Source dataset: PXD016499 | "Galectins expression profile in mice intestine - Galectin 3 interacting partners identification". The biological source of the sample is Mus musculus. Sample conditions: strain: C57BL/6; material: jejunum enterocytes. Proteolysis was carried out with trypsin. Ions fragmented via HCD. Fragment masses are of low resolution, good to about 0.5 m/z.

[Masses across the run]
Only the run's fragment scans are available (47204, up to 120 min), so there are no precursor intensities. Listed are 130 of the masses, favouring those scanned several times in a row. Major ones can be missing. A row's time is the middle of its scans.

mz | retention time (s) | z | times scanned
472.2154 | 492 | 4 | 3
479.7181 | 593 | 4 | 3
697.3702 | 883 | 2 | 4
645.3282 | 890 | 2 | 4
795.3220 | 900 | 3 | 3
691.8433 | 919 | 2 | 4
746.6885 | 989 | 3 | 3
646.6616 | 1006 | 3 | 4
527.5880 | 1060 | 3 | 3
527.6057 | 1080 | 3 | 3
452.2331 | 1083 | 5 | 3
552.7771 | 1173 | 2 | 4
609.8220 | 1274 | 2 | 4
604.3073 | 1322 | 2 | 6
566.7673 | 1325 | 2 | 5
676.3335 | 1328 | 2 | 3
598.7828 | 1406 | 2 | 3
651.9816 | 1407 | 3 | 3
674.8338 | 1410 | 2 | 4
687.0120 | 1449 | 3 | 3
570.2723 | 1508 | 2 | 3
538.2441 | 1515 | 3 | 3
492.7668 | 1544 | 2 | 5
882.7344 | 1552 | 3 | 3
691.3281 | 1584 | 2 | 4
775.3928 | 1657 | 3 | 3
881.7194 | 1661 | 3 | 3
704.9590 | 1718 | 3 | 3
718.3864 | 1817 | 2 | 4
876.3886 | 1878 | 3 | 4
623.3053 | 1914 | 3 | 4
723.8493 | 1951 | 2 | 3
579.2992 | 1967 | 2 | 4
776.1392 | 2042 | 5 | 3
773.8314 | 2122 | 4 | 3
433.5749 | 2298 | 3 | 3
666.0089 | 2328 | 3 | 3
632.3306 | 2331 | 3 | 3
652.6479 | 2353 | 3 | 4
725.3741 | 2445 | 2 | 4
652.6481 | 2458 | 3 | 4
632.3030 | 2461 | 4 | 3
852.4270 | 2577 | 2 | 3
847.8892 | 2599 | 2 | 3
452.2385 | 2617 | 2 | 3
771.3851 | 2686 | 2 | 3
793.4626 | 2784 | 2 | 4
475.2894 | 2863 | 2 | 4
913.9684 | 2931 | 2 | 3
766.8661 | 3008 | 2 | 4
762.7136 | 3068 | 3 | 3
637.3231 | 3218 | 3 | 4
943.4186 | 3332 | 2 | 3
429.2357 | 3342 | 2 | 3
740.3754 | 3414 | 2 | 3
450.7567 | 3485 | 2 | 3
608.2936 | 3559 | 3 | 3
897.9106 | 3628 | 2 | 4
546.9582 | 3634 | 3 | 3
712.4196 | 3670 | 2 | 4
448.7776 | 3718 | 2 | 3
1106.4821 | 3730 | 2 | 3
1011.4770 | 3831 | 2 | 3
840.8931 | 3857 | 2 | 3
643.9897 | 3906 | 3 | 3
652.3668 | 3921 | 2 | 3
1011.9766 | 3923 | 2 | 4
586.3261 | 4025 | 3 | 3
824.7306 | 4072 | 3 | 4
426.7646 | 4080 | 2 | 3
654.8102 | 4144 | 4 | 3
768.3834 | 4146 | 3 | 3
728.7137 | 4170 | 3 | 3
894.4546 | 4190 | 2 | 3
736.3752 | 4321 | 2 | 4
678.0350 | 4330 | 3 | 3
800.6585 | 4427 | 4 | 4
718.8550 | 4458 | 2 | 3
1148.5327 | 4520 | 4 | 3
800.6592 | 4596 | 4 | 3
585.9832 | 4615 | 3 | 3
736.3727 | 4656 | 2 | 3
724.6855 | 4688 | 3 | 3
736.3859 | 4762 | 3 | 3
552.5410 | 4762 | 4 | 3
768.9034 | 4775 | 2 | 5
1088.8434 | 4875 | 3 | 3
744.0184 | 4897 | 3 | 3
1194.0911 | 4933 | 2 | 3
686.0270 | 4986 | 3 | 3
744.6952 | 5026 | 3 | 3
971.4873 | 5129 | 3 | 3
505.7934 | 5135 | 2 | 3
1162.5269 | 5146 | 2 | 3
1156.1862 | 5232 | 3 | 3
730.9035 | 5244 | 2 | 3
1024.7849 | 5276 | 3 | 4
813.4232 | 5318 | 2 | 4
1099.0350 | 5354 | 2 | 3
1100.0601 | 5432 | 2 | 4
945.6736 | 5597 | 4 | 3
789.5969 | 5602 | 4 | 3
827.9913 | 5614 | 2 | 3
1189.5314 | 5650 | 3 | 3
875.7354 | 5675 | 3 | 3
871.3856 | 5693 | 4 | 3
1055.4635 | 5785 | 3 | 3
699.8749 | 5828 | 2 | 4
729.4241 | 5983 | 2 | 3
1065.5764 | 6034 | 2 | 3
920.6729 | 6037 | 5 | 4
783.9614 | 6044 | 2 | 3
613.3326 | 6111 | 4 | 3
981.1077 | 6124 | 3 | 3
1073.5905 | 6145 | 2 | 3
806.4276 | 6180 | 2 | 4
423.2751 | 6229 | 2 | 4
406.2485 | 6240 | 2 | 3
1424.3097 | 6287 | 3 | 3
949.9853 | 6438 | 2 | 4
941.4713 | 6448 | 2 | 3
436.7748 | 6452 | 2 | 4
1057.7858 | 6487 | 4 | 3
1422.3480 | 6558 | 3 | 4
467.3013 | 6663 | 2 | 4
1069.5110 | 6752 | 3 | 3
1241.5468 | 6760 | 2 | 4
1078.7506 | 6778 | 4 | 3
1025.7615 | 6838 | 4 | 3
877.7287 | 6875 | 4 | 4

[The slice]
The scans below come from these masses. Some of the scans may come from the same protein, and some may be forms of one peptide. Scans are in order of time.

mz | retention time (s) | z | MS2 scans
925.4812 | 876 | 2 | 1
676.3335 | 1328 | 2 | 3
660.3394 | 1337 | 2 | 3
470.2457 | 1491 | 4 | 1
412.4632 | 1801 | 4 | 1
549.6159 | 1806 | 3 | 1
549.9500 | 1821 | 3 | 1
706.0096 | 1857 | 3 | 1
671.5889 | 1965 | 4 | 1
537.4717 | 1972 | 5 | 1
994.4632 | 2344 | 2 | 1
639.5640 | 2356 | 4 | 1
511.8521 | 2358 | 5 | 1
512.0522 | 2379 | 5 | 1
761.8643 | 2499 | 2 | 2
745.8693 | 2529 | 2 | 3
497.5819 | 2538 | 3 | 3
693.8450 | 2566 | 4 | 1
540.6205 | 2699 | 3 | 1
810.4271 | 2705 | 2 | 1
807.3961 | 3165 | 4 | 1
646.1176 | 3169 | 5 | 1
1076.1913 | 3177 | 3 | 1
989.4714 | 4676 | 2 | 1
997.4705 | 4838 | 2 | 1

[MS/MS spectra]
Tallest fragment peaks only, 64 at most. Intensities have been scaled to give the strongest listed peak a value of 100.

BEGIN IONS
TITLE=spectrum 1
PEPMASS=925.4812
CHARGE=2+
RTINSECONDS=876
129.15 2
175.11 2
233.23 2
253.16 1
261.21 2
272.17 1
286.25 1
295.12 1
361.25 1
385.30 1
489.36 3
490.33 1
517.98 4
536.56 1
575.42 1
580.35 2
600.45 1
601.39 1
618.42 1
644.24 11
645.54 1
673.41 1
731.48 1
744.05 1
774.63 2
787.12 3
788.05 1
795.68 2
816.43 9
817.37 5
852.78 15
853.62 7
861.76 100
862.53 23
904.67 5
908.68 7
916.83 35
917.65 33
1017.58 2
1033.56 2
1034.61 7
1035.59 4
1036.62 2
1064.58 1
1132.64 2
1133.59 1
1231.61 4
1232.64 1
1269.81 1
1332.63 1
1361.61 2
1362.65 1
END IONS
First choice: IFSSEHDIFRESVRK
Probability: 99%
Alternative assignments: nothing close
Peak assignments: 489.36 -> y4 | 1034.61 -> y8 | 517.98 -> y8²⁺ | 644.24 -> y10²⁺ | 795.68 -> y13²⁺ | 816.43 -> b7 | 852.78 -> b14²⁺ | 904.67 -> y7-NH3 | 916.83 -> precursor-H2O²⁺ | 817.37 -> b7+i | 1035.59 -> y8+i

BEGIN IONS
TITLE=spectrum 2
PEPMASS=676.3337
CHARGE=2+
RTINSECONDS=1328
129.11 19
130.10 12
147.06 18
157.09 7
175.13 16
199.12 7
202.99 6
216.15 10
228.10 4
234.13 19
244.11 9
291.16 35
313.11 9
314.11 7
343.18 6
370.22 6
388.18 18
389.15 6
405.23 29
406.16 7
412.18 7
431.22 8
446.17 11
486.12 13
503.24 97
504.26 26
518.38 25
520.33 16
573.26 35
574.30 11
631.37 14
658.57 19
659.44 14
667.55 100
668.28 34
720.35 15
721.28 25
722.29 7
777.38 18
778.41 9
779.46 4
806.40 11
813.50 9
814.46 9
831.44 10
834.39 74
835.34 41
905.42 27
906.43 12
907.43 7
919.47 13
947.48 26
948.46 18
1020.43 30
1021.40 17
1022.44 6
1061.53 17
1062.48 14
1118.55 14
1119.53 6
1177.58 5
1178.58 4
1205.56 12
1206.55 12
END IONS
First choice: RSGSDW(+31.99)ILNGSK
Probability: 90%
Alternative assignments: nothing close
Peak assignments: 147.06 -> y1 | 234.13 -> y2 | 291.16 -> y3 | 405.23 -> y4 | 518.38 -> y5 | 631.37 -> y6 | 244.11 -> b2 | 388.18 -> b4 | 503.24 -> b5 | 721.28 -> b6 | 834.39 -> b7 | 947.48 -> b8 | 1061.53 -> b9 | 1118.55 -> b10 | 1205.56 -> b11 | 831.44 -> y7-H2O | 370.22 -> b4-H2O | 486.12 -> b5-NH3 | 806.40 -> a7 | 919.47 -> a8 | 129.11 -> a1 or y1-H2O | 216.15 -> a2 or y2-H2O | 667.55 -> precursor-H2O²⁺ | 668.28 -> precursor-NH3²⁺ | 389.15 -> b4+i | 406.16 -> y4+i | 504.26 -> b5+i | 722.29 -> b6+i | 835.34 -> b7+i | 948.46 -> b8+i | 1062.48 -> b9+i | 1119.53 -> b10+i

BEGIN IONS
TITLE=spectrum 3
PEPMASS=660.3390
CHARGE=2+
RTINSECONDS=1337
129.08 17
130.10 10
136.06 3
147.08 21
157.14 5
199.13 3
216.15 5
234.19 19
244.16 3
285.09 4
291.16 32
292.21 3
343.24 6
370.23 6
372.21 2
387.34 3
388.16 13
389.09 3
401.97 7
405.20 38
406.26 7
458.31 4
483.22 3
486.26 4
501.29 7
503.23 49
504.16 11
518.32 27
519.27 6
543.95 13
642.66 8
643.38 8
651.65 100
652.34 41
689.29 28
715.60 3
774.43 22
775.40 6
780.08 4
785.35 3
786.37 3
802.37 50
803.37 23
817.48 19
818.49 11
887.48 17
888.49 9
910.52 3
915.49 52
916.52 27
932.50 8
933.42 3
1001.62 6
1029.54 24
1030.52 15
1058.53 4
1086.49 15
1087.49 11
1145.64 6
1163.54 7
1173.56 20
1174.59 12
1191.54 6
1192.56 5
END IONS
Compared with scan 2, the neutral mass is about 31.99 Da lighter. Shared peaks include scan 2's b2, b4, b5, y1, y2, y3, y4 and y5. Moved by the same mass: scan 2's b6 to 689.29, b7 to 802.37, b8 to 915.49, b9 to 1029.54, b10 to 1086.49.
First choice: RSGSDWILNGSK
Probability: 99%
Alternative assignments: nothing close
Peak assignments: 147.08 -> y1 | 234.19 -> y2 | 291.16 -> y3 | 405.20 -> y4 | 518.32 -> y5 | 817.48 -> y7 | 932.50 -> y8 | 1163.54 -> y11 | 244.16 -> b2 | 388.16 -> b4 | 503.23 -> b5 | 689.29 -> b6 | 802.37 -> b7 | 915.49 -> b8 | 1029.54 -> b9 | 1086.49 -> b10 | 543.95 -> b10²⁺ | 1173.56 -> b11 | 370.23 -> b4-H2O | 486.26 -> b5-NH3 | 785.35 -> b7-NH3 | 774.43 -> a7 | 887.48 -> a8 | 129.08 -> a1 or y1-H2O | 651.65 -> precursor-H2O²⁺ | 389.09 -> b4+i | 406.26 -> y4+i | 504.16 -> b5+i | 519.27 -> y5+i | 803.37 -> b7+i | 818.49 -> y7+i | 916.52 -> b8+i | 933.42 -> y8+i | 1030.52 -> b9+i | 1087.49 -> b10+i | 1174.59 -> b11+i

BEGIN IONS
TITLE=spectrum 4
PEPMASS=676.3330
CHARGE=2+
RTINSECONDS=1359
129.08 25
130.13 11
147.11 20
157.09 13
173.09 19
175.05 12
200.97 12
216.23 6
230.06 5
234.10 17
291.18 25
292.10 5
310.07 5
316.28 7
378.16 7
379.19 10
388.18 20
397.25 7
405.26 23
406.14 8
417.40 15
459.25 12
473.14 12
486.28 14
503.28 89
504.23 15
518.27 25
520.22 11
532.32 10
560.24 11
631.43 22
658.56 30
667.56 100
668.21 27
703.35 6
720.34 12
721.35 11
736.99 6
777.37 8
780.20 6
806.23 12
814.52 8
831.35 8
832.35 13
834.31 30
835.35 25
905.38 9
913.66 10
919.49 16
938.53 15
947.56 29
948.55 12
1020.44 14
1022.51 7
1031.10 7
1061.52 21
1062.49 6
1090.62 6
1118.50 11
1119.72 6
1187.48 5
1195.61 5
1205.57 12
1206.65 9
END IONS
The same precursor as scan 2. Shared peaks include that scan's b10, b11, y1, y2, y3, y4, y5 and y6.
First choice: RSGSDW(+31.99)ILNGSK
Probability: 90%
Alternative assignments: nothing close
Peak assignments: 147.11 -> y1 | 234.10 -> y2 | 291.18 -> y3 | 405.26 -> y4 | 518.27 -> y5 | 631.43 -> y6 | 316.28 -> y6²⁺ | 1195.61 -> y11 | 388.18 -> b4 | 503.28 -> b5 | 834.31 -> b7 | 947.56 -> b8 | 1061.52 -> b9 | 1118.50 -> b10 | 1205.57 -> b11 | 486.28 -> b5-NH3 | 703.35 -> b6-H2O | 1187.48 -> b11-H2O | 919.49 -> a8 | 129.08 -> a1 or y1-H2O | 667.56 -> precursor-H2O²⁺ | 406.14 -> y4+i | 504.23 -> b5+i | 948.55 -> b8+i | 1062.49 -> b9+i | 1206.65 -> b11+i

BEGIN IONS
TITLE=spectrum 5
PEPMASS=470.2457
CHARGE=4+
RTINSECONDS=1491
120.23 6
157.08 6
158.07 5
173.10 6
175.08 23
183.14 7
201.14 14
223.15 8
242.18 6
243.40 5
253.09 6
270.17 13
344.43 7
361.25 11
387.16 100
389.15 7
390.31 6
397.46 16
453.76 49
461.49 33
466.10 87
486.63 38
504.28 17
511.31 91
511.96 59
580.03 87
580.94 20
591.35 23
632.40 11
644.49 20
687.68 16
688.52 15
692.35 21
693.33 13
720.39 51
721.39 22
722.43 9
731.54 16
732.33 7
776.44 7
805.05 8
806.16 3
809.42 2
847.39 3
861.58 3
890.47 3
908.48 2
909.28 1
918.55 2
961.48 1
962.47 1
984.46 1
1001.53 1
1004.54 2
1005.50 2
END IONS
First choice: RIFSSEHDIFRESVR
Probability: 99%
Alternative assignments: nothing close
Peak assignments: 175.08 -> y1 | 361.25 -> y3 | 397.46 -> y6²⁺ | 453.76 -> y7²⁺ | 511.31 -> y8²⁺ | 580.03 -> y9²⁺ | 387.16 -> y9³⁺ | 644.49 -> y10²⁺ | 687.68 -> y11²⁺ | 731.54 -> y12²⁺ | 805.05 -> y13²⁺ | 861.58 -> y14²⁺ | 270.17 -> b2 | 504.28 -> b4 | 591.35 -> b5 | 720.39 -> b6 | 486.63 -> b8²⁺ | 157.08 -> y1-H2O | 776.44 -> y6-NH3 | 1004.54 -> y8-NH3 | 242.18 -> a2 | 692.35 -> a6 | 466.10 -> precursor-H2O⁴⁺ | 120.23 -> immonium F | 721.39 -> b6+i

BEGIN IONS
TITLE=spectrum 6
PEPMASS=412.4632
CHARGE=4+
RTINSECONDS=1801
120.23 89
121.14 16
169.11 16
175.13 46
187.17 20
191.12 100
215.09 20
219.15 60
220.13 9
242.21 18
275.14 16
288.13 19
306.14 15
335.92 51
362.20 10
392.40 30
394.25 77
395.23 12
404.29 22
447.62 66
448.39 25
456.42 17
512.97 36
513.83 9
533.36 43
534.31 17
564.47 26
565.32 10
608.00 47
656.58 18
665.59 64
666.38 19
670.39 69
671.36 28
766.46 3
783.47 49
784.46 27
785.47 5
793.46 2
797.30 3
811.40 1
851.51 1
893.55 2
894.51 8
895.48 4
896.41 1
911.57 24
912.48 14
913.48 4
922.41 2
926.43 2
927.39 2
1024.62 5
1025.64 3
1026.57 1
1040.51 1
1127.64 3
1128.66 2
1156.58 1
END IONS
First choice: AFVDSCLQLHETKR
Probability: 90%
Alternative assignments: nothing close
Peak assignments: 175.13 -> y1 | 404.29 -> y3 | 533.36 -> y4 | 670.39 -> y5 | 335.92 -> y5²⁺ | 783.47 -> y6 | 392.40 -> y6²⁺ | 911.57 -> y7 | 456.42 -> y7²⁺ | 1024.62 -> y8 | 512.97 -> y8²⁺ | 1127.64 -> y9 | 564.47 -> y9²⁺ | 608.00 -> y10²⁺ | 665.59 -> y11²⁺ | 219.15 -> b2 | 766.46 -> y6-NH3 | 894.51 -> y7-NH3 | 656.58 -> y11-H2O²⁺ | 191.12 -> a2 | 120.23 -> immonium F | 534.31 -> y4+i | 671.36 -> y5+i | 784.46 -> y6+i | 895.48 -> y7-NH3+i | 912.48 -> y7+i | 1025.64 -> y8+i | 1128.66 -> y9+i

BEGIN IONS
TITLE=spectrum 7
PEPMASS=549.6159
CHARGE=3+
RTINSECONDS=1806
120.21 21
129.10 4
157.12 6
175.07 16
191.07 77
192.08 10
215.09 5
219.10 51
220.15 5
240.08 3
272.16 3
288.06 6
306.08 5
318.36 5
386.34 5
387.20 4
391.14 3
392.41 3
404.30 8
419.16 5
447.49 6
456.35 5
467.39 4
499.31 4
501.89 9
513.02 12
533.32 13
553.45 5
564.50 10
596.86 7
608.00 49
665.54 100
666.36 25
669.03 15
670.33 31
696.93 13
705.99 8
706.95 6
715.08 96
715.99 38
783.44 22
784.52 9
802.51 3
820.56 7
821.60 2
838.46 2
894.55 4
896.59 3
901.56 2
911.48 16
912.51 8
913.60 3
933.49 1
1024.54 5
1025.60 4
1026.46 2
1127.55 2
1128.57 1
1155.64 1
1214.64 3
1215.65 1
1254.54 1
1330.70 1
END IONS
Same neutral mass as scan 6, at another charge and at about the same time. Shared peaks include scan 6's y7, y7²⁺, y8, y8²⁺, y9, y9²⁺, y10²⁺ and y11²⁺.
First choice: AFVDSCLQLHETKR
Probability: 90%
Alternative assignments: nothing close
Peak assignments: 175.07 -> y1 | 404.30 -> y3 | 533.32 -> y4 | 670.33 -> y5 | 783.44 -> y6 | 392.41 -> y6²⁺ | 911.48 -> y7 | 456.35 -> y7²⁺ | 1024.54 -> y8 | 513.02 -> y8²⁺ | 1127.55 -> y9 | 564.50 -> y9²⁺ | 1214.64 -> y10 | 608.00 -> y10²⁺ | 665.54 -> y11²⁺ | 715.08 -> y12²⁺ | 219.10 -> b2 | 157.12 -> y1-H2O | 386.34 -> y3-H2O | 894.55 -> y7-NH3 | 705.99 -> y12-H2O²⁺ | 191.07 -> a2 | 120.21 -> immonium F | 784.52 -> y6+i | 912.51 -> y7+i | 1025.60 -> y8+i | 1128.57 -> y9+i | 1215.65 -> y10+i

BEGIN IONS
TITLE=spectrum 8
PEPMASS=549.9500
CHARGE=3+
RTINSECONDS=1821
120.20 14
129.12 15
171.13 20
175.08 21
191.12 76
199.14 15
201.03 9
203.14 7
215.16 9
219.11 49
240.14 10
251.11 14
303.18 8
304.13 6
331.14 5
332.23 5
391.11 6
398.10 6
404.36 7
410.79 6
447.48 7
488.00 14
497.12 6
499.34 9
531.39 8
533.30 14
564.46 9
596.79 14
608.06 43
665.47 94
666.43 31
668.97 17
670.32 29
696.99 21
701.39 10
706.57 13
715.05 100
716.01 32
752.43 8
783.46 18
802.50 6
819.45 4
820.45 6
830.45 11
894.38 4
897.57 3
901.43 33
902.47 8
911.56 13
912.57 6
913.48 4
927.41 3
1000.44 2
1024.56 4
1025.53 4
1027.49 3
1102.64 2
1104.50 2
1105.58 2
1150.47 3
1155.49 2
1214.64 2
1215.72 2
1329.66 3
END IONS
First choice: AFVDSCLQLHETKR isolated at M+1
Probability: 90%
Alternative assignments: nothing close
Peak assignments: 175.08 -> y1 | 303.18 -> y2 | 404.36 -> y3 | 533.30 -> y4 | 670.32 -> y5 | 783.46 -> y6 | 911.56 -> y7 | 1024.56 -> y8 | 564.46 -> y9²⁺ | 1214.64 -> y10 | 608.06 -> y10²⁺ | 1329.66 -> y11 | 665.47 -> y11²⁺ | 715.05 -> y12²⁺ | 219.11 -> b2 | 201.03 -> b2-H2O | 191.12 -> a2 | 120.20 -> immonium F | 912.57 -> y7+i | 1215.72 -> y10+i

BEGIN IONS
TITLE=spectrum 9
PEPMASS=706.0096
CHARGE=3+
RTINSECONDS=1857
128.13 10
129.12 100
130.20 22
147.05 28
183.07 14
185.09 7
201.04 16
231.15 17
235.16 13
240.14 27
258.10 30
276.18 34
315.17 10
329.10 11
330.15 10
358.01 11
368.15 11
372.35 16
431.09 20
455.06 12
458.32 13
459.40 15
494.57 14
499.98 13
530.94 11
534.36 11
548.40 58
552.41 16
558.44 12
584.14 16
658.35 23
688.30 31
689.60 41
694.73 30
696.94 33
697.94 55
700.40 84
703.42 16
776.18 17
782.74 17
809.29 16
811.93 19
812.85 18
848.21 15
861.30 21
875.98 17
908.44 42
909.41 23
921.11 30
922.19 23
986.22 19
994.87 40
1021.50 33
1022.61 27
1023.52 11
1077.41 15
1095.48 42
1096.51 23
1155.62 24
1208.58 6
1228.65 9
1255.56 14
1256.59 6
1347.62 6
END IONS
First choice: KFFQEEVIPHHTEW(+31.99)EK
Probability: 90%
Alternative assignments: nothing close
Peak assignments: 147.05 -> y1 | 861.30 -> y6 | 499.98 -> y7²⁺ | 1095.48 -> y8 | 548.40 -> y8²⁺ | 1208.58 -> y9 | 994.87 -> y15²⁺ | 809.29 -> b6 | 908.44 -> b7 | 1021.50 -> b8 | 1255.56 -> b10 | 696.94 -> b11²⁺ | 811.93 -> b13²⁺ | 129.12 -> y1-H2O | 534.36 -> b4-NH3 | 258.10 -> b2-H2O or y2-H2O | 276.18 -> y2 or b2 | 688.30 -> b11-H2O²⁺ or b11-NH3²⁺ | 921.11 -> y14²⁺ or b14²⁺ | 909.41 -> b7+i | 1022.61 -> b8+i | 1096.51 -> y8+i | 1256.59 -> b10+i

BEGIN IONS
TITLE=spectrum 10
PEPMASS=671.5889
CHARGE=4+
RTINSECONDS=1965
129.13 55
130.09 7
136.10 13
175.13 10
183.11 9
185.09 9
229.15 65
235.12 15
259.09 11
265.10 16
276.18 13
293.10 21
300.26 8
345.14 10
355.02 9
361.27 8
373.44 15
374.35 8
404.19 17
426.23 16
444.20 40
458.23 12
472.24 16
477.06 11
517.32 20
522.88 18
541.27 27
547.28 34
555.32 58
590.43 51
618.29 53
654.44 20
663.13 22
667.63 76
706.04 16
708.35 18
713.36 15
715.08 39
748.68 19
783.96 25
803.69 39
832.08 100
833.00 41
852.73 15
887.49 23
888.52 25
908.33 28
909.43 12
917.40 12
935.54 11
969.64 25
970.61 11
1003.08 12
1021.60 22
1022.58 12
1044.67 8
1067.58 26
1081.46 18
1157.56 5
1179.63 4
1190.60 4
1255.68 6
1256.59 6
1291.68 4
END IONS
Relative to scan 9, this peptide measures about 567.32 Da heavier. The peaks in common include scan 9's b7, b8 and b10. Shifted by that mass, divided by the ion's charge: scan 9's y8²⁺ to 832.08 (y14²⁺ here).
First choice: KFFQEEVIPHHTEWEKAGEVSR
Probability: 99%
Alternative assignments: nothing close
Peak assignments: 175.13 -> y1 | 361.27 -> y3 | 547.28 -> y5 | 618.29 -> y6 | 1190.60 -> y10 | 1291.68 -> y11 | 715.08 -> y12²⁺ | 477.06 -> y12³⁺ | 522.88 -> y13³⁺ | 832.08 -> y14²⁺ | 555.32 -> y14³⁺ | 888.52 -> y15²⁺ | 803.69 -> y20³⁺ | 852.73 -> y21³⁺ | 276.18 -> b2 | 908.33 -> b7 | 1021.60 -> b8 | 1255.68 -> b10 | 969.64 -> b15²⁺ | 713.36 -> b17³⁺ | 472.24 -> y4-H2O | 259.09 -> b2-NH3 | 909.43 -> b7+i | 1022.58 -> b8+i

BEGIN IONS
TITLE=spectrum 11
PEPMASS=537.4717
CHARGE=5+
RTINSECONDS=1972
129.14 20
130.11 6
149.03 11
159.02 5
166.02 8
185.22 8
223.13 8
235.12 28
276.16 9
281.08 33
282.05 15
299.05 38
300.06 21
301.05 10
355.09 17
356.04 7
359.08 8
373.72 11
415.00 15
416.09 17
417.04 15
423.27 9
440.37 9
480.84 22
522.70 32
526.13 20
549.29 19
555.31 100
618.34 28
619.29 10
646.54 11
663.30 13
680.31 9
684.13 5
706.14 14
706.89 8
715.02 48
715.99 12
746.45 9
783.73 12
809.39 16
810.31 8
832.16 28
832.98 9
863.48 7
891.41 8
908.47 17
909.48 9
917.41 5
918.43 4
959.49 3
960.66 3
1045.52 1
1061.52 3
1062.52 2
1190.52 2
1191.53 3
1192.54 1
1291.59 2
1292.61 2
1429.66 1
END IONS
Same neutral mass as scan 10, in a different charge state and at about the same time. Shared peaks include that scan's b7, y6, y10, y11, y12²⁺, y13³⁺, y14²⁺ and y14³⁺.
First choice: KFFQEEVIPHHTEWEKAGEVSR
Probability: 99%
Alternative assignments: nothing close
Peak assignments: 618.34 -> y6 | 746.45 -> y7 | 373.72 -> y7²⁺ | 1061.52 -> y9 | 1190.52 -> y10 | 1291.59 -> y11 | 646.54 -> y11²⁺ | 715.02 -> y12²⁺ | 783.73 -> y13²⁺ | 522.70 -> y13³⁺ | 832.16 -> y14²⁺ | 555.31 -> y14³⁺ | 276.16 -> b2 | 423.27 -> b3 | 680.31 -> b5 | 809.39 -> b6 | 908.47 -> b7 | 663.30 -> b5-NH3 | 891.41 -> b7-NH3 | 159.02 -> immonium W | 619.29 -> y6+i | 810.31 -> b6+i | 909.48 -> b7+i | 1062.52 -> y9+i | 1292.61 -> y11+i

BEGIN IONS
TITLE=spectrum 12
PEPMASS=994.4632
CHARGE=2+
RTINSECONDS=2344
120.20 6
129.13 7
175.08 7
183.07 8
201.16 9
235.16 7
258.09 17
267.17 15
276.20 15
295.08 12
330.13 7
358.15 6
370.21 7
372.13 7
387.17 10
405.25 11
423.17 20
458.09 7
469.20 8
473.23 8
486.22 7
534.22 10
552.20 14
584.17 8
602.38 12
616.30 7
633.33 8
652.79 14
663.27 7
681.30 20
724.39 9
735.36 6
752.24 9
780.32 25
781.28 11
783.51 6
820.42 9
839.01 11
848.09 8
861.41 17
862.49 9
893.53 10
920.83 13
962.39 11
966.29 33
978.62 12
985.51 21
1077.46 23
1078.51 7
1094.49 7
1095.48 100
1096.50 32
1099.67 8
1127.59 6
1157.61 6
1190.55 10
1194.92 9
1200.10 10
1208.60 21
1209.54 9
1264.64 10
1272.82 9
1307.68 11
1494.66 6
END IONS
Against scan 9, this peptide measures about 128.10 Da lighter. Shared peaks include that scan's y6, y8 and y9. Moved by the same mass: that scan's b6 to 681.30 (b5 here), b7 to 780.32 (b6 here), b8 to 893.53 (b7 here), b10 to 1127.59 (b9 here).
First choice: FFQEEVIPHHTEW(+31.99)EK
Probability: 90%
Alternative assignments: nothing close
Peak assignments: 276.20 -> y2 | 724.39 -> y5 | 861.41 -> y6 | 1095.48 -> y8 | 1208.60 -> y9 | 1307.68 -> y10 | 783.51 -> y12²⁺ | 295.08 -> b2 | 423.17 -> b3 | 552.20 -> b4 | 681.30 -> b5 | 780.32 -> b6 | 893.53 -> b7 | 1127.59 -> b9 | 1264.64 -> b10 | 1494.66 -> b12 | 129.13 -> y1-H2O | 258.09 -> y2-H2O | 1077.46 -> y8-H2O | 1190.55 -> y9-H2O | 405.25 -> b3-H2O | 534.22 -> b4-H2O | 663.27 -> b5-H2O | 267.17 -> a2 | 1099.67 -> a9 | 985.51 -> precursor-H2O²⁺ | 781.28 -> b6+i | 862.49 -> y6+i | 1096.50 -> y8+i | 1209.54 -> y9+i

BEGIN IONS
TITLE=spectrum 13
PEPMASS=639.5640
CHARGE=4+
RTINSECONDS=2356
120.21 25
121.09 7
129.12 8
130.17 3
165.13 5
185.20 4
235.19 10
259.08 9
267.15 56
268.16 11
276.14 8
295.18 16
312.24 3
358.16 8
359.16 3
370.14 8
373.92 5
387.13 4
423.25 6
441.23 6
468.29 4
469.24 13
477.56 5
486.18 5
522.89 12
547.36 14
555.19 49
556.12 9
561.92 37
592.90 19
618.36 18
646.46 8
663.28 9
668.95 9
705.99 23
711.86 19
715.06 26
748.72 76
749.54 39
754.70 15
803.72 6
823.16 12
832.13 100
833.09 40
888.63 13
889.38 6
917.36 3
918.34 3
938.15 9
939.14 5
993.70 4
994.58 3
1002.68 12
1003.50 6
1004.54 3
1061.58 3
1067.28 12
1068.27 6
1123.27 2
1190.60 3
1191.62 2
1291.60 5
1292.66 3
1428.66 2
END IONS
Relative to scan 11, this peptide measures about 128.10 Da lighter. The peaks in common include that scan's y9, y10, y11, y11²⁺, y12²⁺, y13³⁺, y14²⁺ and y14³⁺. Moved by the same mass: scan 11's b3 to 295.18 (b2 here).
First choice: FFQEEVIPHHTEWEKAGEVSR
Probability: 99%
Alternative assignments: nothing close
Peak assignments: 547.36 -> y5 | 618.36 -> y6 | 373.92 -> y7²⁺ | 1061.58 -> y9 | 1190.60 -> y10 | 1291.60 -> y11 | 646.46 -> y11²⁺ | 1428.66 -> y12 | 715.06 -> y12²⁺ | 522.89 -> y13³⁺ | 832.13 -> y14²⁺ | 555.19 -> y14³⁺ | 888.63 -> y15²⁺ | 592.90 -> y15³⁺ | 938.15 -> y16²⁺ | 1002.68 -> y17²⁺ | 668.95 -> y17³⁺ | 1067.28 -> y18²⁺ | 711.86 -> y18³⁺ | 754.70 -> y19³⁺ | 803.72 -> y20³⁺ | 295.18 -> b2 | 423.25 -> b3 | 823.16 -> y14-H2O²⁺ | 993.70 -> y17-H2O²⁺ | 663.28 -> b5-H2O | 267.15 -> a2 | 705.99 -> y12-H2O²⁺ or y18-H2O³⁺ | 120.21 -> immonium F | 1191.62 -> y10+i | 1292.66 -> y11+i

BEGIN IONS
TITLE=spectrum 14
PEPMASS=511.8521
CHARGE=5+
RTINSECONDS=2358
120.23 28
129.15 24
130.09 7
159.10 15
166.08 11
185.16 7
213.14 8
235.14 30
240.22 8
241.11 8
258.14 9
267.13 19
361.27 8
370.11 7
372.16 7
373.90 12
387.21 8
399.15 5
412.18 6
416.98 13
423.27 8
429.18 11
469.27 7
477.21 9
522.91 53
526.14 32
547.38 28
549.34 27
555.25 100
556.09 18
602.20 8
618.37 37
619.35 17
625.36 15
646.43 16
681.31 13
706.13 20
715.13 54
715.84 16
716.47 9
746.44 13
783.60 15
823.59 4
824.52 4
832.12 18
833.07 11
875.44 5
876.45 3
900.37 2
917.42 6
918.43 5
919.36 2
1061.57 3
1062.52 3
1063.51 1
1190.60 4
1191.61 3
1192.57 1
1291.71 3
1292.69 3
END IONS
The same neutral mass as scan 13, in a different charge state and at about the same time. The peaks in common include that scan's y7²⁺, y9, y10, y11, y11²⁺, y12²⁺, y13³⁺ and y14³⁺.
First choice: FFQEEVIPHHTEWEKAGEVSR
Probability: 99%
Alternative assignments: nothing close
Peak assignments: 361.27 -> y3 | 547.38 -> y5 | 618.37 -> y6 | 746.44 -> y7 | 373.90 -> y7²⁺ | 1061.57 -> y9 | 1190.60 -> y10 | 1291.71 -> y11 | 646.43 -> y11²⁺ | 715.13 -> y12²⁺ | 477.21 -> y12³⁺ | 783.60 -> y13²⁺ | 522.91 -> y13³⁺ | 555.25 -> y14³⁺ | 423.27 -> b3 | 681.31 -> b5 | 267.13 -> a2 | 832.12 -> y14²⁺ or b13-H2O²⁺ | 120.23 -> immonium F | 159.10 -> immonium W | 619.35 -> y6+i | 1191.61 -> y10+i | 1292.69 -> y11+i

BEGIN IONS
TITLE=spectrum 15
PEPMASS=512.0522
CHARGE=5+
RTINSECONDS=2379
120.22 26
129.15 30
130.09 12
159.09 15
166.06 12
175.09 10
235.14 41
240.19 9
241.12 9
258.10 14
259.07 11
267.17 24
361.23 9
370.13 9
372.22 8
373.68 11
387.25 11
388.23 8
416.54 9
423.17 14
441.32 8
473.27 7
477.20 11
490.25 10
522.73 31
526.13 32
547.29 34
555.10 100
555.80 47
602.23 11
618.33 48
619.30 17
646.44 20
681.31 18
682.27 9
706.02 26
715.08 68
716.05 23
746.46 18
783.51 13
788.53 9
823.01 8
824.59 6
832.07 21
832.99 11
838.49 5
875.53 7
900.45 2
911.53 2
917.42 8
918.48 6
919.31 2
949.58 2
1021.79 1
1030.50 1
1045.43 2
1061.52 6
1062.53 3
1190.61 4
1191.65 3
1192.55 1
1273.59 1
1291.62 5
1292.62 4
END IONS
First choice: FFQEEVIPHHTEWEKAGEVSR isolated at M+1
Probability: 99%
Alternative assignments: nothing close
Peak assignments: 175.09 -> y1 | 361.23 -> y3 | 490.25 -> y4 | 547.29 -> y5 | 618.33 -> y6 | 746.46 -> y7 | 373.68 -> y7²⁺ | 1061.52 -> y9 | 1190.61 -> y10 | 1291.62 -> y11 | 646.44 -> y11²⁺ | 715.08 -> y12²⁺ | 477.20 -> y12³⁺ | 783.51 -> y13²⁺ | 522.73 -> y13³⁺ | 555.10 -> y14³⁺ | 423.17 -> b3 | 681.31 -> b5 | 473.27 -> y4-NH3 | 823.01 -> y14-H2O²⁺ | 267.17 -> a2 | 706.02 -> y12-H2O²⁺ or y18-H2O³⁺ | 832.07 -> y14²⁺ or b13-H2O²⁺ | 159.09 -> immonium W | 619.30 -> y6+i | 682.27 -> b5+i | 1062.53 -> y9+i | 1191.65 -> y10+i | 1292.62 -> y11+i

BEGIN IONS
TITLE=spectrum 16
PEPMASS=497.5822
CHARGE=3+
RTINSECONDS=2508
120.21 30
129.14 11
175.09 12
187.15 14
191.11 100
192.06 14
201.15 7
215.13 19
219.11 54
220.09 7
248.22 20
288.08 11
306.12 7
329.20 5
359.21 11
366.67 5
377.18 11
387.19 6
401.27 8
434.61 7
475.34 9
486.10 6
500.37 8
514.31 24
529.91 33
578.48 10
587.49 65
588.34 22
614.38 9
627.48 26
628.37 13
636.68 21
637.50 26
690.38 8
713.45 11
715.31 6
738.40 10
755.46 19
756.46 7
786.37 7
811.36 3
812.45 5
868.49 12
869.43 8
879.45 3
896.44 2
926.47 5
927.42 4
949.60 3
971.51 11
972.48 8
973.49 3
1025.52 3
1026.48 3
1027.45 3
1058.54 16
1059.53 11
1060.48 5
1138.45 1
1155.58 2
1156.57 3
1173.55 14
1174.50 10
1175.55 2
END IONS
Against scan 6, this peptide measures about 156.10 Da lighter. Recurring here: that scan's b2. Shifted by that mass: that scan's y3 to 248.22 (y2 here), y4 to 377.18 (y3 here), y5 to 514.31 (y4 here), y6 to 627.48 (y5 here), y7 to 755.46 (y6 here).
First choice: AFVDSCLQLHETK
Probability: 90%
Alternative assignments: nothing close
Peak assignments: 248.22 -> y2 | 377.18 -> y3 | 514.31 -> y4 | 627.48 -> y5 | 755.46 -> y6 | 868.49 -> y7 | 971.51 -> y8 | 1058.54 -> y9 | 529.91 -> y9²⁺ | 1173.55 -> y10 | 587.49 -> y10²⁺ | 636.68 -> y11²⁺ | 219.11 -> b2 | 129.14 -> y1-H2O | 359.21 -> y3-H2O | 738.40 -> y6-NH3 | 1155.58 -> y10-H2O | 1156.57 -> y10-NH3 | 578.48 -> y10-H2O²⁺ | 201.15 -> b2-H2O | 191.11 -> a2 | 120.21 -> immonium F | 628.37 -> y5+i | 756.46 -> y6+i | 869.43 -> y7+i | 972.48 -> y8+i | 1059.53 -> y9+i | 1174.50 -> y10+i

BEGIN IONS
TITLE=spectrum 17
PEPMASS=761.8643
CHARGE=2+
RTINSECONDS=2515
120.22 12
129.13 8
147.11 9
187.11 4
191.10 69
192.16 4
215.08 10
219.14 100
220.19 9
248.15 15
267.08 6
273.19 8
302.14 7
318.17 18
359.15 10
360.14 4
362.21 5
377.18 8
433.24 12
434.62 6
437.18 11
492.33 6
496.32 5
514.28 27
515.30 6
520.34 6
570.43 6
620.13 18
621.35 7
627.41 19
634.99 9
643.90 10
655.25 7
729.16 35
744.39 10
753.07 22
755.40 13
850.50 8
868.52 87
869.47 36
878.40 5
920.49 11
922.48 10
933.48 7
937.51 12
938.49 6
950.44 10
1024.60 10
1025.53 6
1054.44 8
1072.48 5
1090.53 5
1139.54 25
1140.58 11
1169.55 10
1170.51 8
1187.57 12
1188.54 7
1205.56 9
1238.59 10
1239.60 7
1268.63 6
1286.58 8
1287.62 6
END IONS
First choice: AFVDSC[+31.9898]LQLHETK
Probability: 40%
Alternative assignments: other (60%)
Peak assignments: 147.11 -> y1 | 248.15 -> y2 | 377.18 -> y3 | 514.28 -> y4 | 627.41 -> y5 | 755.40 -> y6 | 868.52 -> y7 | 1090.53 -> y9 | 1205.56 -> y10 | 219.14 -> b2 | 318.17 -> b3 | 433.24 -> b4 | 520.34 -> b5 | 655.25 -> b6 | 129.13 -> y1-H2O | 359.15 -> y3-H2O | 496.32 -> y4-H2O | 850.50 -> y7-H2O | 1072.48 -> y9-H2O | 1187.57 -> y10-H2O | 1286.58 -> y11-H2O | 643.90 -> y11-H2O²⁺ | 878.40 -> b8-H2O | 191.10 -> a2 | 492.33 -> a5 | 753.07 -> precursor-H2O²⁺ | 120.22 -> immonium F | 515.30 -> y4+i | 869.47 -> y7+i

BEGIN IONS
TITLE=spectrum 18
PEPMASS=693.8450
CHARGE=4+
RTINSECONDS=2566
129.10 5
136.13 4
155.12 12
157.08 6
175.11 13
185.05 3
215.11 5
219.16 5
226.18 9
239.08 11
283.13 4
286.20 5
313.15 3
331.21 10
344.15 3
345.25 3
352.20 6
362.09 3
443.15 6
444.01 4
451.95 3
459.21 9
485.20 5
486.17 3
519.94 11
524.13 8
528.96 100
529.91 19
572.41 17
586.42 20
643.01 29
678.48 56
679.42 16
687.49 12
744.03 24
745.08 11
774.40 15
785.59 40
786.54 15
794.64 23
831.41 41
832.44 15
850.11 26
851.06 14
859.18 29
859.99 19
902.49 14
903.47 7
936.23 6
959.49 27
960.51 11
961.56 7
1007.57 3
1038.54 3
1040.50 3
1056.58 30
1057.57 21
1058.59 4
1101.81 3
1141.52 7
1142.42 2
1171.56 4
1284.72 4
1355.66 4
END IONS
First choice: IPQMTAGKCIGAIAMTEPGAGSDLQGVR
Probability: 90%
Alternative assignments: nothing close
Peak assignments: 175.11 -> y1 | 331.21 -> y3 | 459.21 -> y4 | 572.41 -> y5 | 687.49 -> y6 | 344.15 -> y6²⁺ | 774.40 -> y7 | 831.41 -> y8 | 902.49 -> y9 | 451.95 -> y9²⁺ | 959.49 -> y10 | 1056.58 -> y11 | 528.96 -> y11²⁺ | 1101.81 -> y23²⁺ | 1171.56 -> b12 | 586.42 -> b12²⁺ | 1284.72 -> b13 | 643.01 -> b13²⁺ | 1355.66 -> b14 | 678.48 -> b14²⁺ | 744.03 -> b15²⁺ | 794.64 -> b16²⁺ | 859.18 -> b17²⁺ | 936.23 -> b19²⁺ | 157.08 -> y1-H2O | 313.15 -> y3-H2O | 1038.54 -> y11-H2O | 785.59 -> b16-H2O²⁺ | 850.11 -> b17-H2O²⁺ | 832.44 -> y8+i | 903.47 -> y9+i | 960.51 -> y10+i | 1057.57 -> y11+i

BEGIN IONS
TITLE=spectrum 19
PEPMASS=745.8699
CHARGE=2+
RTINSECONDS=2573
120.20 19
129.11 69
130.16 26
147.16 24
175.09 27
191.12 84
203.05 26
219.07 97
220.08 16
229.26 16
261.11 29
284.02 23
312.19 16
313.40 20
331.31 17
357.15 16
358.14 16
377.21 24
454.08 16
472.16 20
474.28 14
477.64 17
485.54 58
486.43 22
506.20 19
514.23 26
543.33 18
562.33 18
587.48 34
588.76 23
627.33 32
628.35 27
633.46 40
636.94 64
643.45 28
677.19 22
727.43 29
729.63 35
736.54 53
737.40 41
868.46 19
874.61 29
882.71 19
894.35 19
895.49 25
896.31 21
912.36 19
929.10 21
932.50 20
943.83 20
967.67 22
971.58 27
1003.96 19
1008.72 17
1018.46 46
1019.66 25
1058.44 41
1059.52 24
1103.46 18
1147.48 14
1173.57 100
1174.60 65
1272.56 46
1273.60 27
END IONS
Same neutral mass as scan 16, in a different charge state. Recurring here: scan 16's y4, y5, y7, y8, y9, y10, y10²⁺ and y11²⁺.
First choice: AFVDSCLQLHETK
Probability: 90%
Alternative assignments: nothing close
Peak assignments: 147.16 -> y1 | 377.21 -> y3 | 514.23 -> y4 | 627.33 -> y5 | 868.46 -> y7 | 971.58 -> y8 | 1058.44 -> y9 | 1173.57 -> y10 | 587.48 -> y10²⁺ | 1272.56 -> y11 | 636.94 -> y11²⁺ | 219.07 -> b2 | 129.11 -> y1-H2O | 191.12 -> a2 | 736.54 -> precursor-H2O²⁺ | 120.20 -> immonium F | 1059.52 -> y9+i | 1174.60 -> y10+i | 1273.60 -> y11+i

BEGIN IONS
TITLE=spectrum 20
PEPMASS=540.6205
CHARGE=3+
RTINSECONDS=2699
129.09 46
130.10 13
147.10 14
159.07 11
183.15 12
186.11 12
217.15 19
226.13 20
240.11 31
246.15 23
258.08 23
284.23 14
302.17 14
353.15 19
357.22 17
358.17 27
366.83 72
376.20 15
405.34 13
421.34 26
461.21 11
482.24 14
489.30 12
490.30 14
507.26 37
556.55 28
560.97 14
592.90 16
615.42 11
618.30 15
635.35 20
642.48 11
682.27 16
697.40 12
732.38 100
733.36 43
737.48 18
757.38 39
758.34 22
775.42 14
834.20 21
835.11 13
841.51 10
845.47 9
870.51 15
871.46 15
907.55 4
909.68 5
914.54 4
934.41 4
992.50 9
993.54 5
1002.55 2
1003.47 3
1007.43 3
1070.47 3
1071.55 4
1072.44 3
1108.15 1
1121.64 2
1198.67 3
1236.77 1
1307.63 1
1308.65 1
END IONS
First choice: EQIEKFIPQMTAGK
Probability: 99%
Alternative assignments: nothing close
Peak assignments: 147.10 -> y1 | 376.20 -> y4 | 507.26 -> y5 | 635.35 -> y6 | 732.38 -> y7 | 366.83 -> y7²⁺ | 845.47 -> y8 | 992.50 -> y9 | 560.97 -> y10²⁺ | 682.27 -> y12²⁺ | 258.08 -> b2 | 775.42 -> b6 | 737.48 -> b13²⁺ | 129.09 -> y1-H2O | 489.30 -> y5-H2O | 490.30 -> y5-NH3 | 618.30 -> y6-NH3 | 240.11 -> b2-H2O | 353.15 -> b3-H2O | 482.24 -> b4-H2O | 757.38 -> b6-H2O | 870.51 -> b7-H2O | 186.11 -> y2-H2O or b3²⁺ | 733.36 -> y7+i | 993.54 -> y9+i

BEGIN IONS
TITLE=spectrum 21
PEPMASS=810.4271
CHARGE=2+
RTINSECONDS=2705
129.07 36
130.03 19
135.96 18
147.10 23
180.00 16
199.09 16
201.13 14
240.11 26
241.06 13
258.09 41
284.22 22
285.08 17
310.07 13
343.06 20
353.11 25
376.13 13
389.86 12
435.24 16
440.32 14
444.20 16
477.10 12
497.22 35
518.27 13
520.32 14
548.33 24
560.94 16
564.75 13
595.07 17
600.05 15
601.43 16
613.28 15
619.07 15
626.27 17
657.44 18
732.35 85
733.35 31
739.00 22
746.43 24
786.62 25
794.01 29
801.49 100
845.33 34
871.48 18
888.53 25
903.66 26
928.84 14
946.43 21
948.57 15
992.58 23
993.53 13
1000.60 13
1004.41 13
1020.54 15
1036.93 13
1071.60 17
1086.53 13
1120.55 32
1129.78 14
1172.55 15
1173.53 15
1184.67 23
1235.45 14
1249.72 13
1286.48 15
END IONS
Same neutral mass as scan 20, at another charge and at about the same time. Recurring here: that scan's b2, y1, y4, y7, y8, y9 and y10²⁺.
First choice: EQIEKFIPQMTAGK
Probability: 99%
Alternative assignments: nothing close
Peak assignments: 147.10 -> y1 | 376.13 -> y4 | 732.35 -> y7 | 845.33 -> y8 | 992.58 -> y9 | 497.22 -> y9²⁺ | 1120.55 -> y10 | 560.94 -> y10²⁺ | 1249.72 -> y11 | 258.09 -> b2 | 888.53 -> b7 | 129.07 -> y1-H2O | 240.11 -> b2-H2O | 353.11 -> b3-H2O | 871.48 -> b7-NH3 | 343.06 -> a3 | 801.49 -> precursor-H2O²⁺ | 733.35 -> y7+i | 993.53 -> y9+i

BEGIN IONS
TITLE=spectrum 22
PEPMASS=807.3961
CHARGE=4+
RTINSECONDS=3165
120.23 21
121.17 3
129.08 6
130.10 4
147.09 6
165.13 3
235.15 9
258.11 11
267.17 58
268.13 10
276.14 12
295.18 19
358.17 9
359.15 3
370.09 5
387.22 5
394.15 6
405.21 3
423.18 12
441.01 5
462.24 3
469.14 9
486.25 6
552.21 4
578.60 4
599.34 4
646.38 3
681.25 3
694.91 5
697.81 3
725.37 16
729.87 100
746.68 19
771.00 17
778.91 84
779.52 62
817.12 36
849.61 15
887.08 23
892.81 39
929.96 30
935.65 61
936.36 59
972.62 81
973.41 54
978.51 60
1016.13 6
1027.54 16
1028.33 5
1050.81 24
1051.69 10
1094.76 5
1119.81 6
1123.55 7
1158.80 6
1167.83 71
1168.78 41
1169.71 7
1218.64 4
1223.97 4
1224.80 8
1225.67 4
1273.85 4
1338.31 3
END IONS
Compared with scan 13, the neutral mass is about 671.33 Da heavier. Recurring here: that scan's b2 and b3. Shifted by that mass, divided by the ion's charge: scan 13's y5 to 1218.64 (y10 here), y12²⁺ to 1050.81 (y17²⁺ here), y13³⁺ to 746.68 (y18³⁺ here), y14²⁺ to 1167.83 (y19²⁺ here), y14³⁺ to 778.91 (y19³⁺ here).
First choice: FFQEEVIPHHTEWEKAGEVSREVWEK
Probability: 99%
Alternative assignments: nothing close
Peak assignments: 147.09 -> y1 | 276.14 -> y2 | 462.24 -> y3 | 1218.64 -> y10 | 1050.81 -> y17²⁺ | 746.68 -> y18³⁺ | 1167.83 -> y19²⁺ | 778.91 -> y19³⁺ | 1223.97 -> y20²⁺ | 1273.85 -> y21²⁺ | 849.61 -> y21³⁺ | 1338.31 -> y22²⁺ | 892.81 -> y22³⁺ | 935.65 -> y23³⁺ | 978.51 -> y24³⁺ | 295.18 -> b2 | 423.18 -> b3 | 552.21 -> b4 | 681.25 -> b5 | 129.08 -> y1-H2O | 258.11 -> y2-H2O | 405.21 -> b3-H2O | 267.17 -> a2 | 1027.54 -> y25³⁺ or b25³⁺ | 120.23 -> immonium F

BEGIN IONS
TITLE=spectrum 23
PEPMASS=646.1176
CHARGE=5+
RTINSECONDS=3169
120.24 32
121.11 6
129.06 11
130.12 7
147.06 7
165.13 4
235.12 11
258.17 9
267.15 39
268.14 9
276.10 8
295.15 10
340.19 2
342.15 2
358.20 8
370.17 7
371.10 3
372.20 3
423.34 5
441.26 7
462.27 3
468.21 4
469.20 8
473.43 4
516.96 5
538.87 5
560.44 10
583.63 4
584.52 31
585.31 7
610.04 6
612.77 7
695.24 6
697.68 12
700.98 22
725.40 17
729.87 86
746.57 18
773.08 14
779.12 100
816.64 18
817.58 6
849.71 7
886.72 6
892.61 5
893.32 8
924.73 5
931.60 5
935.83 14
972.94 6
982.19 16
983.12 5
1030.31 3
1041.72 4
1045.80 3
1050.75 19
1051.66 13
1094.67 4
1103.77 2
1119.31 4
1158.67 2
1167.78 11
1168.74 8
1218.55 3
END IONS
Same neutral mass as scan 22, at another charge and at about the same time. Shared peaks include scan 22's y2, y3, y10, y17²⁺, y18³⁺, y19²⁺, y19³⁺ and y23³⁺.
First choice: FFQEEVIPHHTEWEKAGEVSREVWEK
Probability: 99%
Alternative assignments: nothing close
Peak assignments: 147.06 -> y1 | 276.10 -> y2 | 462.27 -> y3 | 1218.55 -> y10 | 610.04 -> y10²⁺ | 931.60 -> y15²⁺ | 982.19 -> y16²⁺ | 1050.75 -> y17²⁺ | 700.98 -> y17³⁺ | 1119.31 -> y18²⁺ | 746.57 -> y18³⁺ | 1167.78 -> y19²⁺ | 779.12 -> y19³⁺ | 816.64 -> y20³⁺ | 935.83 -> y23³⁺ | 295.15 -> b2 | 423.34 -> b3 | 893.32 -> b7 | 129.06 -> y1-H2O | 258.17 -> y2-H2O | 267.15 -> a2 | 120.24 -> immonium F

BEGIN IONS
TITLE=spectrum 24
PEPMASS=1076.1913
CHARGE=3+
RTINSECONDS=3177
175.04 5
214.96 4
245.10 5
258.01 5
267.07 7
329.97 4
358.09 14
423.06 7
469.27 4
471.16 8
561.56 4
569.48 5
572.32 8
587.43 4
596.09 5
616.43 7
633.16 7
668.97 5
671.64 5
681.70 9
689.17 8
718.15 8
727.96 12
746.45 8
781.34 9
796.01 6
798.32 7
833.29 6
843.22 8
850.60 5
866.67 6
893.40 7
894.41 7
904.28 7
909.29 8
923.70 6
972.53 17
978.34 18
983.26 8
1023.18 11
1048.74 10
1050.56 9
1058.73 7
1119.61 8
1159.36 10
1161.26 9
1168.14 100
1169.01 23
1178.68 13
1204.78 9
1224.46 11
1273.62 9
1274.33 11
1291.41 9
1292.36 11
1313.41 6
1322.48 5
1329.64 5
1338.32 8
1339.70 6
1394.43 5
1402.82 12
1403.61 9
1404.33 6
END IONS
Same neutral mass as scan 23, in a different charge state and at about the same time. The peaks in common include that scan's b3, b7, y17²⁺ and y18³⁺.
First choice: FFQEEVIPHHTEWEKAGEVSREVWEK
Probability: 90%
Alternative assignments: nothing close
Peak assignments: 1050.56 -> y17²⁺ | 746.45 -> y18³⁺ | 1224.46 -> y20²⁺ | 1273.62 -> y21²⁺ | 1338.32 -> y22²⁺ | 1402.82 -> y23²⁺ | 978.34 -> y24³⁺ | 423.06 -> b3 | 893.40 -> b7 | 267.07 -> a2

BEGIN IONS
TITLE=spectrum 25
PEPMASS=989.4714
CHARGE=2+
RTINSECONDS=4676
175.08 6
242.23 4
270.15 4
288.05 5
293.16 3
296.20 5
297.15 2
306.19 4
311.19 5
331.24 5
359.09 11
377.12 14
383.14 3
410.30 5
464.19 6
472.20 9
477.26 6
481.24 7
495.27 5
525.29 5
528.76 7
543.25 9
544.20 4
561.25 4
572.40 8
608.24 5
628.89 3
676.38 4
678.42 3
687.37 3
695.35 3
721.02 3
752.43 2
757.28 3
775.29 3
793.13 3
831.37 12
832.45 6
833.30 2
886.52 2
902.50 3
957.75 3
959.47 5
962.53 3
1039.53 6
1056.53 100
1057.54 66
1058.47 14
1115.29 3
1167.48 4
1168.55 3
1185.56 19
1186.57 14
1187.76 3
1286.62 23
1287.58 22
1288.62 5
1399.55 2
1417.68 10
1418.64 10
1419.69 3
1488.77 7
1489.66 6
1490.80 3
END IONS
First choice: C[+31.9898]IGAIAMTEPGAGSDLQGVR
Probability: 40%
Alternative assignments: other (60%)
Peak assignments: 175.08 -> y1 | 331.24 -> y3 | 572.40 -> y5 | 687.37 -> y6 | 831.37 -> y8 | 902.50 -> y9 | 959.47 -> y10 | 1056.53 -> y11 | 528.76 -> y11²⁺ | 1185.56 -> y12 | 1286.62 -> y13 | 1417.68 -> y14 | 1488.77 -> y15 | 306.19 -> b3 | 377.12 -> b4 | 561.25 -> b6 | 757.28 -> y7-NH3 | 1039.53 -> y11-NH3 | 1167.48 -> y12-H2O | 1399.55 -> y14-H2O | 288.05 -> b3-H2O | 359.09 -> b4-H2O | 472.20 -> b5-H2O | 543.25 -> b6-H2O | 775.29 -> b8-H2O | 832.45 -> y8+i | 1057.54 -> y11+i | 1186.57 -> y12+i | 1287.58 -> y13+i | 1418.64 -> y14+i | 1489.66 -> y15+i

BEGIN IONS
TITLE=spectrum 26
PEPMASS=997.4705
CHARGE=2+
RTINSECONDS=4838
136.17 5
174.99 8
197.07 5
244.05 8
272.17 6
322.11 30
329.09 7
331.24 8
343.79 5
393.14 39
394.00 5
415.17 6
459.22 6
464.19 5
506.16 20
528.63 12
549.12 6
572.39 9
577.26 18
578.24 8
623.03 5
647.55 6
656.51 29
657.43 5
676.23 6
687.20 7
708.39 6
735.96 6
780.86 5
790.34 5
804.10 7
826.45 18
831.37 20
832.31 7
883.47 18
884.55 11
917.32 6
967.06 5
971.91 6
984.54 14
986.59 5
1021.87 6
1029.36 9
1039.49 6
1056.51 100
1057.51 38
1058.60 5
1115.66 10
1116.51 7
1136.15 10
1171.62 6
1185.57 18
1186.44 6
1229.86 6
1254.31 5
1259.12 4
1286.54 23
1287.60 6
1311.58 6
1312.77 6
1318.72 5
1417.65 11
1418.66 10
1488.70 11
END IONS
First choice: C[+47.9847]IGAIAMTEPGAGSDLQGVR
Probability: 40%
Alternative assignments: other (60%)
Peak assignments: 174.99 -> y1 | 331.24 -> y3 | 459.22 -> y4 | 572.39 -> y5 | 831.37 -> y8 | 1056.51 -> y11 | 528.63 -> y11²⁺ | 1185.57 -> y12 | 1286.54 -> y13 | 1417.65 -> y14 | 1488.70 -> y15 | 322.11 -> b3 | 393.14 -> b4 | 506.16 -> b5 | 577.26 -> b6 | 708.39 -> b7 | 1039.49 -> y11-NH3 | 394.00 -> b4+i | 578.24 -> b6+i | 832.31 -> y8+i | 1057.51 -> y11+i | 1186.44 -> y12+i | 1287.60 -> y13+i | 1418.66 -> y14+i

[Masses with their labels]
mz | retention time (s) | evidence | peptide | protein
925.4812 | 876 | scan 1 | IFSSEHDIFRESVRK | Acadl
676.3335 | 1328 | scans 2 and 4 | RSGSDW(+31.99)ILNGSK | Acadl
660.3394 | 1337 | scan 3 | RSGSDWILNGSK | Acadl
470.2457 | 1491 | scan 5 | RIFSSEHDIFRESVR | Acadl
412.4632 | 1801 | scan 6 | AFVDSCLQLHETKR | Acadl
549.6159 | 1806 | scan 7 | AFVDSCLQLHETKR | Acadl
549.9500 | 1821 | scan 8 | AFVDSCLQLHETKR isolated at M+1 | Acadl
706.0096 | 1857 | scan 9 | KFFQEEVIPHHTEW(+31.99)EK | Acadl
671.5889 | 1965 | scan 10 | KFFQEEVIPHHTEWEKAGEVSR | Acadl
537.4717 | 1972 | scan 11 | KFFQEEVIPHHTEWEKAGEVSR | Acadl
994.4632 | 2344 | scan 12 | FFQEEVIPHHTEW(+31.99)EK | Acadl
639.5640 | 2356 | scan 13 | FFQEEVIPHHTEWEKAGEVSR | Acadl
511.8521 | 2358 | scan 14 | FFQEEVIPHHTEWEKAGEVSR | Acadl
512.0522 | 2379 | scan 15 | FFQEEVIPHHTEWEKAGEVSR isolated at M+1 | Acadl
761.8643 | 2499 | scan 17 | AFVDSC[+31.9898]LQLHETK (only a guess) | Acadl, if the peptide is right
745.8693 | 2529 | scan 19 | AFVDSCLQLHETK | Acadl
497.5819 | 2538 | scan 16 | AFVDSCLQLHETK | Acadl
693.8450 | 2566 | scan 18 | IPQMTAGKCIGAIAMTEPGAGSDLQGVR | Acadl
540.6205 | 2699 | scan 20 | EQIEKFIPQMTAGK | Acadl
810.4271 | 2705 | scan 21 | EQIEKFIPQMTAGK | Acadl
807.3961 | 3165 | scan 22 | FFQEEVIPHHTEWEKAGEVSREVWEK | Acadl
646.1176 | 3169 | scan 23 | FFQEEVIPHHTEWEKAGEVSREVWEK | Acadl
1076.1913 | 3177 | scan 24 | FFQEEVIPHHTEWEKAGEVSREVWEK | Acadl
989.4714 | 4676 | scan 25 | C[+31.9898]IGAIAMTEPGAGSDLQGVR (only a guess) | Acadl, if the peptide is right
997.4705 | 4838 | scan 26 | C[+47.9847]IGAIAMTEPGAGSDLQGVR (only a guess) | Acadl, if the peptide is right

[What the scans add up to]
- Scans 1, 2, 3, 4, 5, 6, 7, 8, 9, 10, 11, 12, 13, 14, 15, 16, 18, 19, 20, 21, 22, 23 and 24: 12 peptides of Long-chain specific acyl-CoA dehydrogenase, mitochondrial (Acadl, P51174). These scans cover residues 51-92, 152-185, 190-201 and 346-359 of its 430 residues. Scans 17, 25 and 26 may belong here too.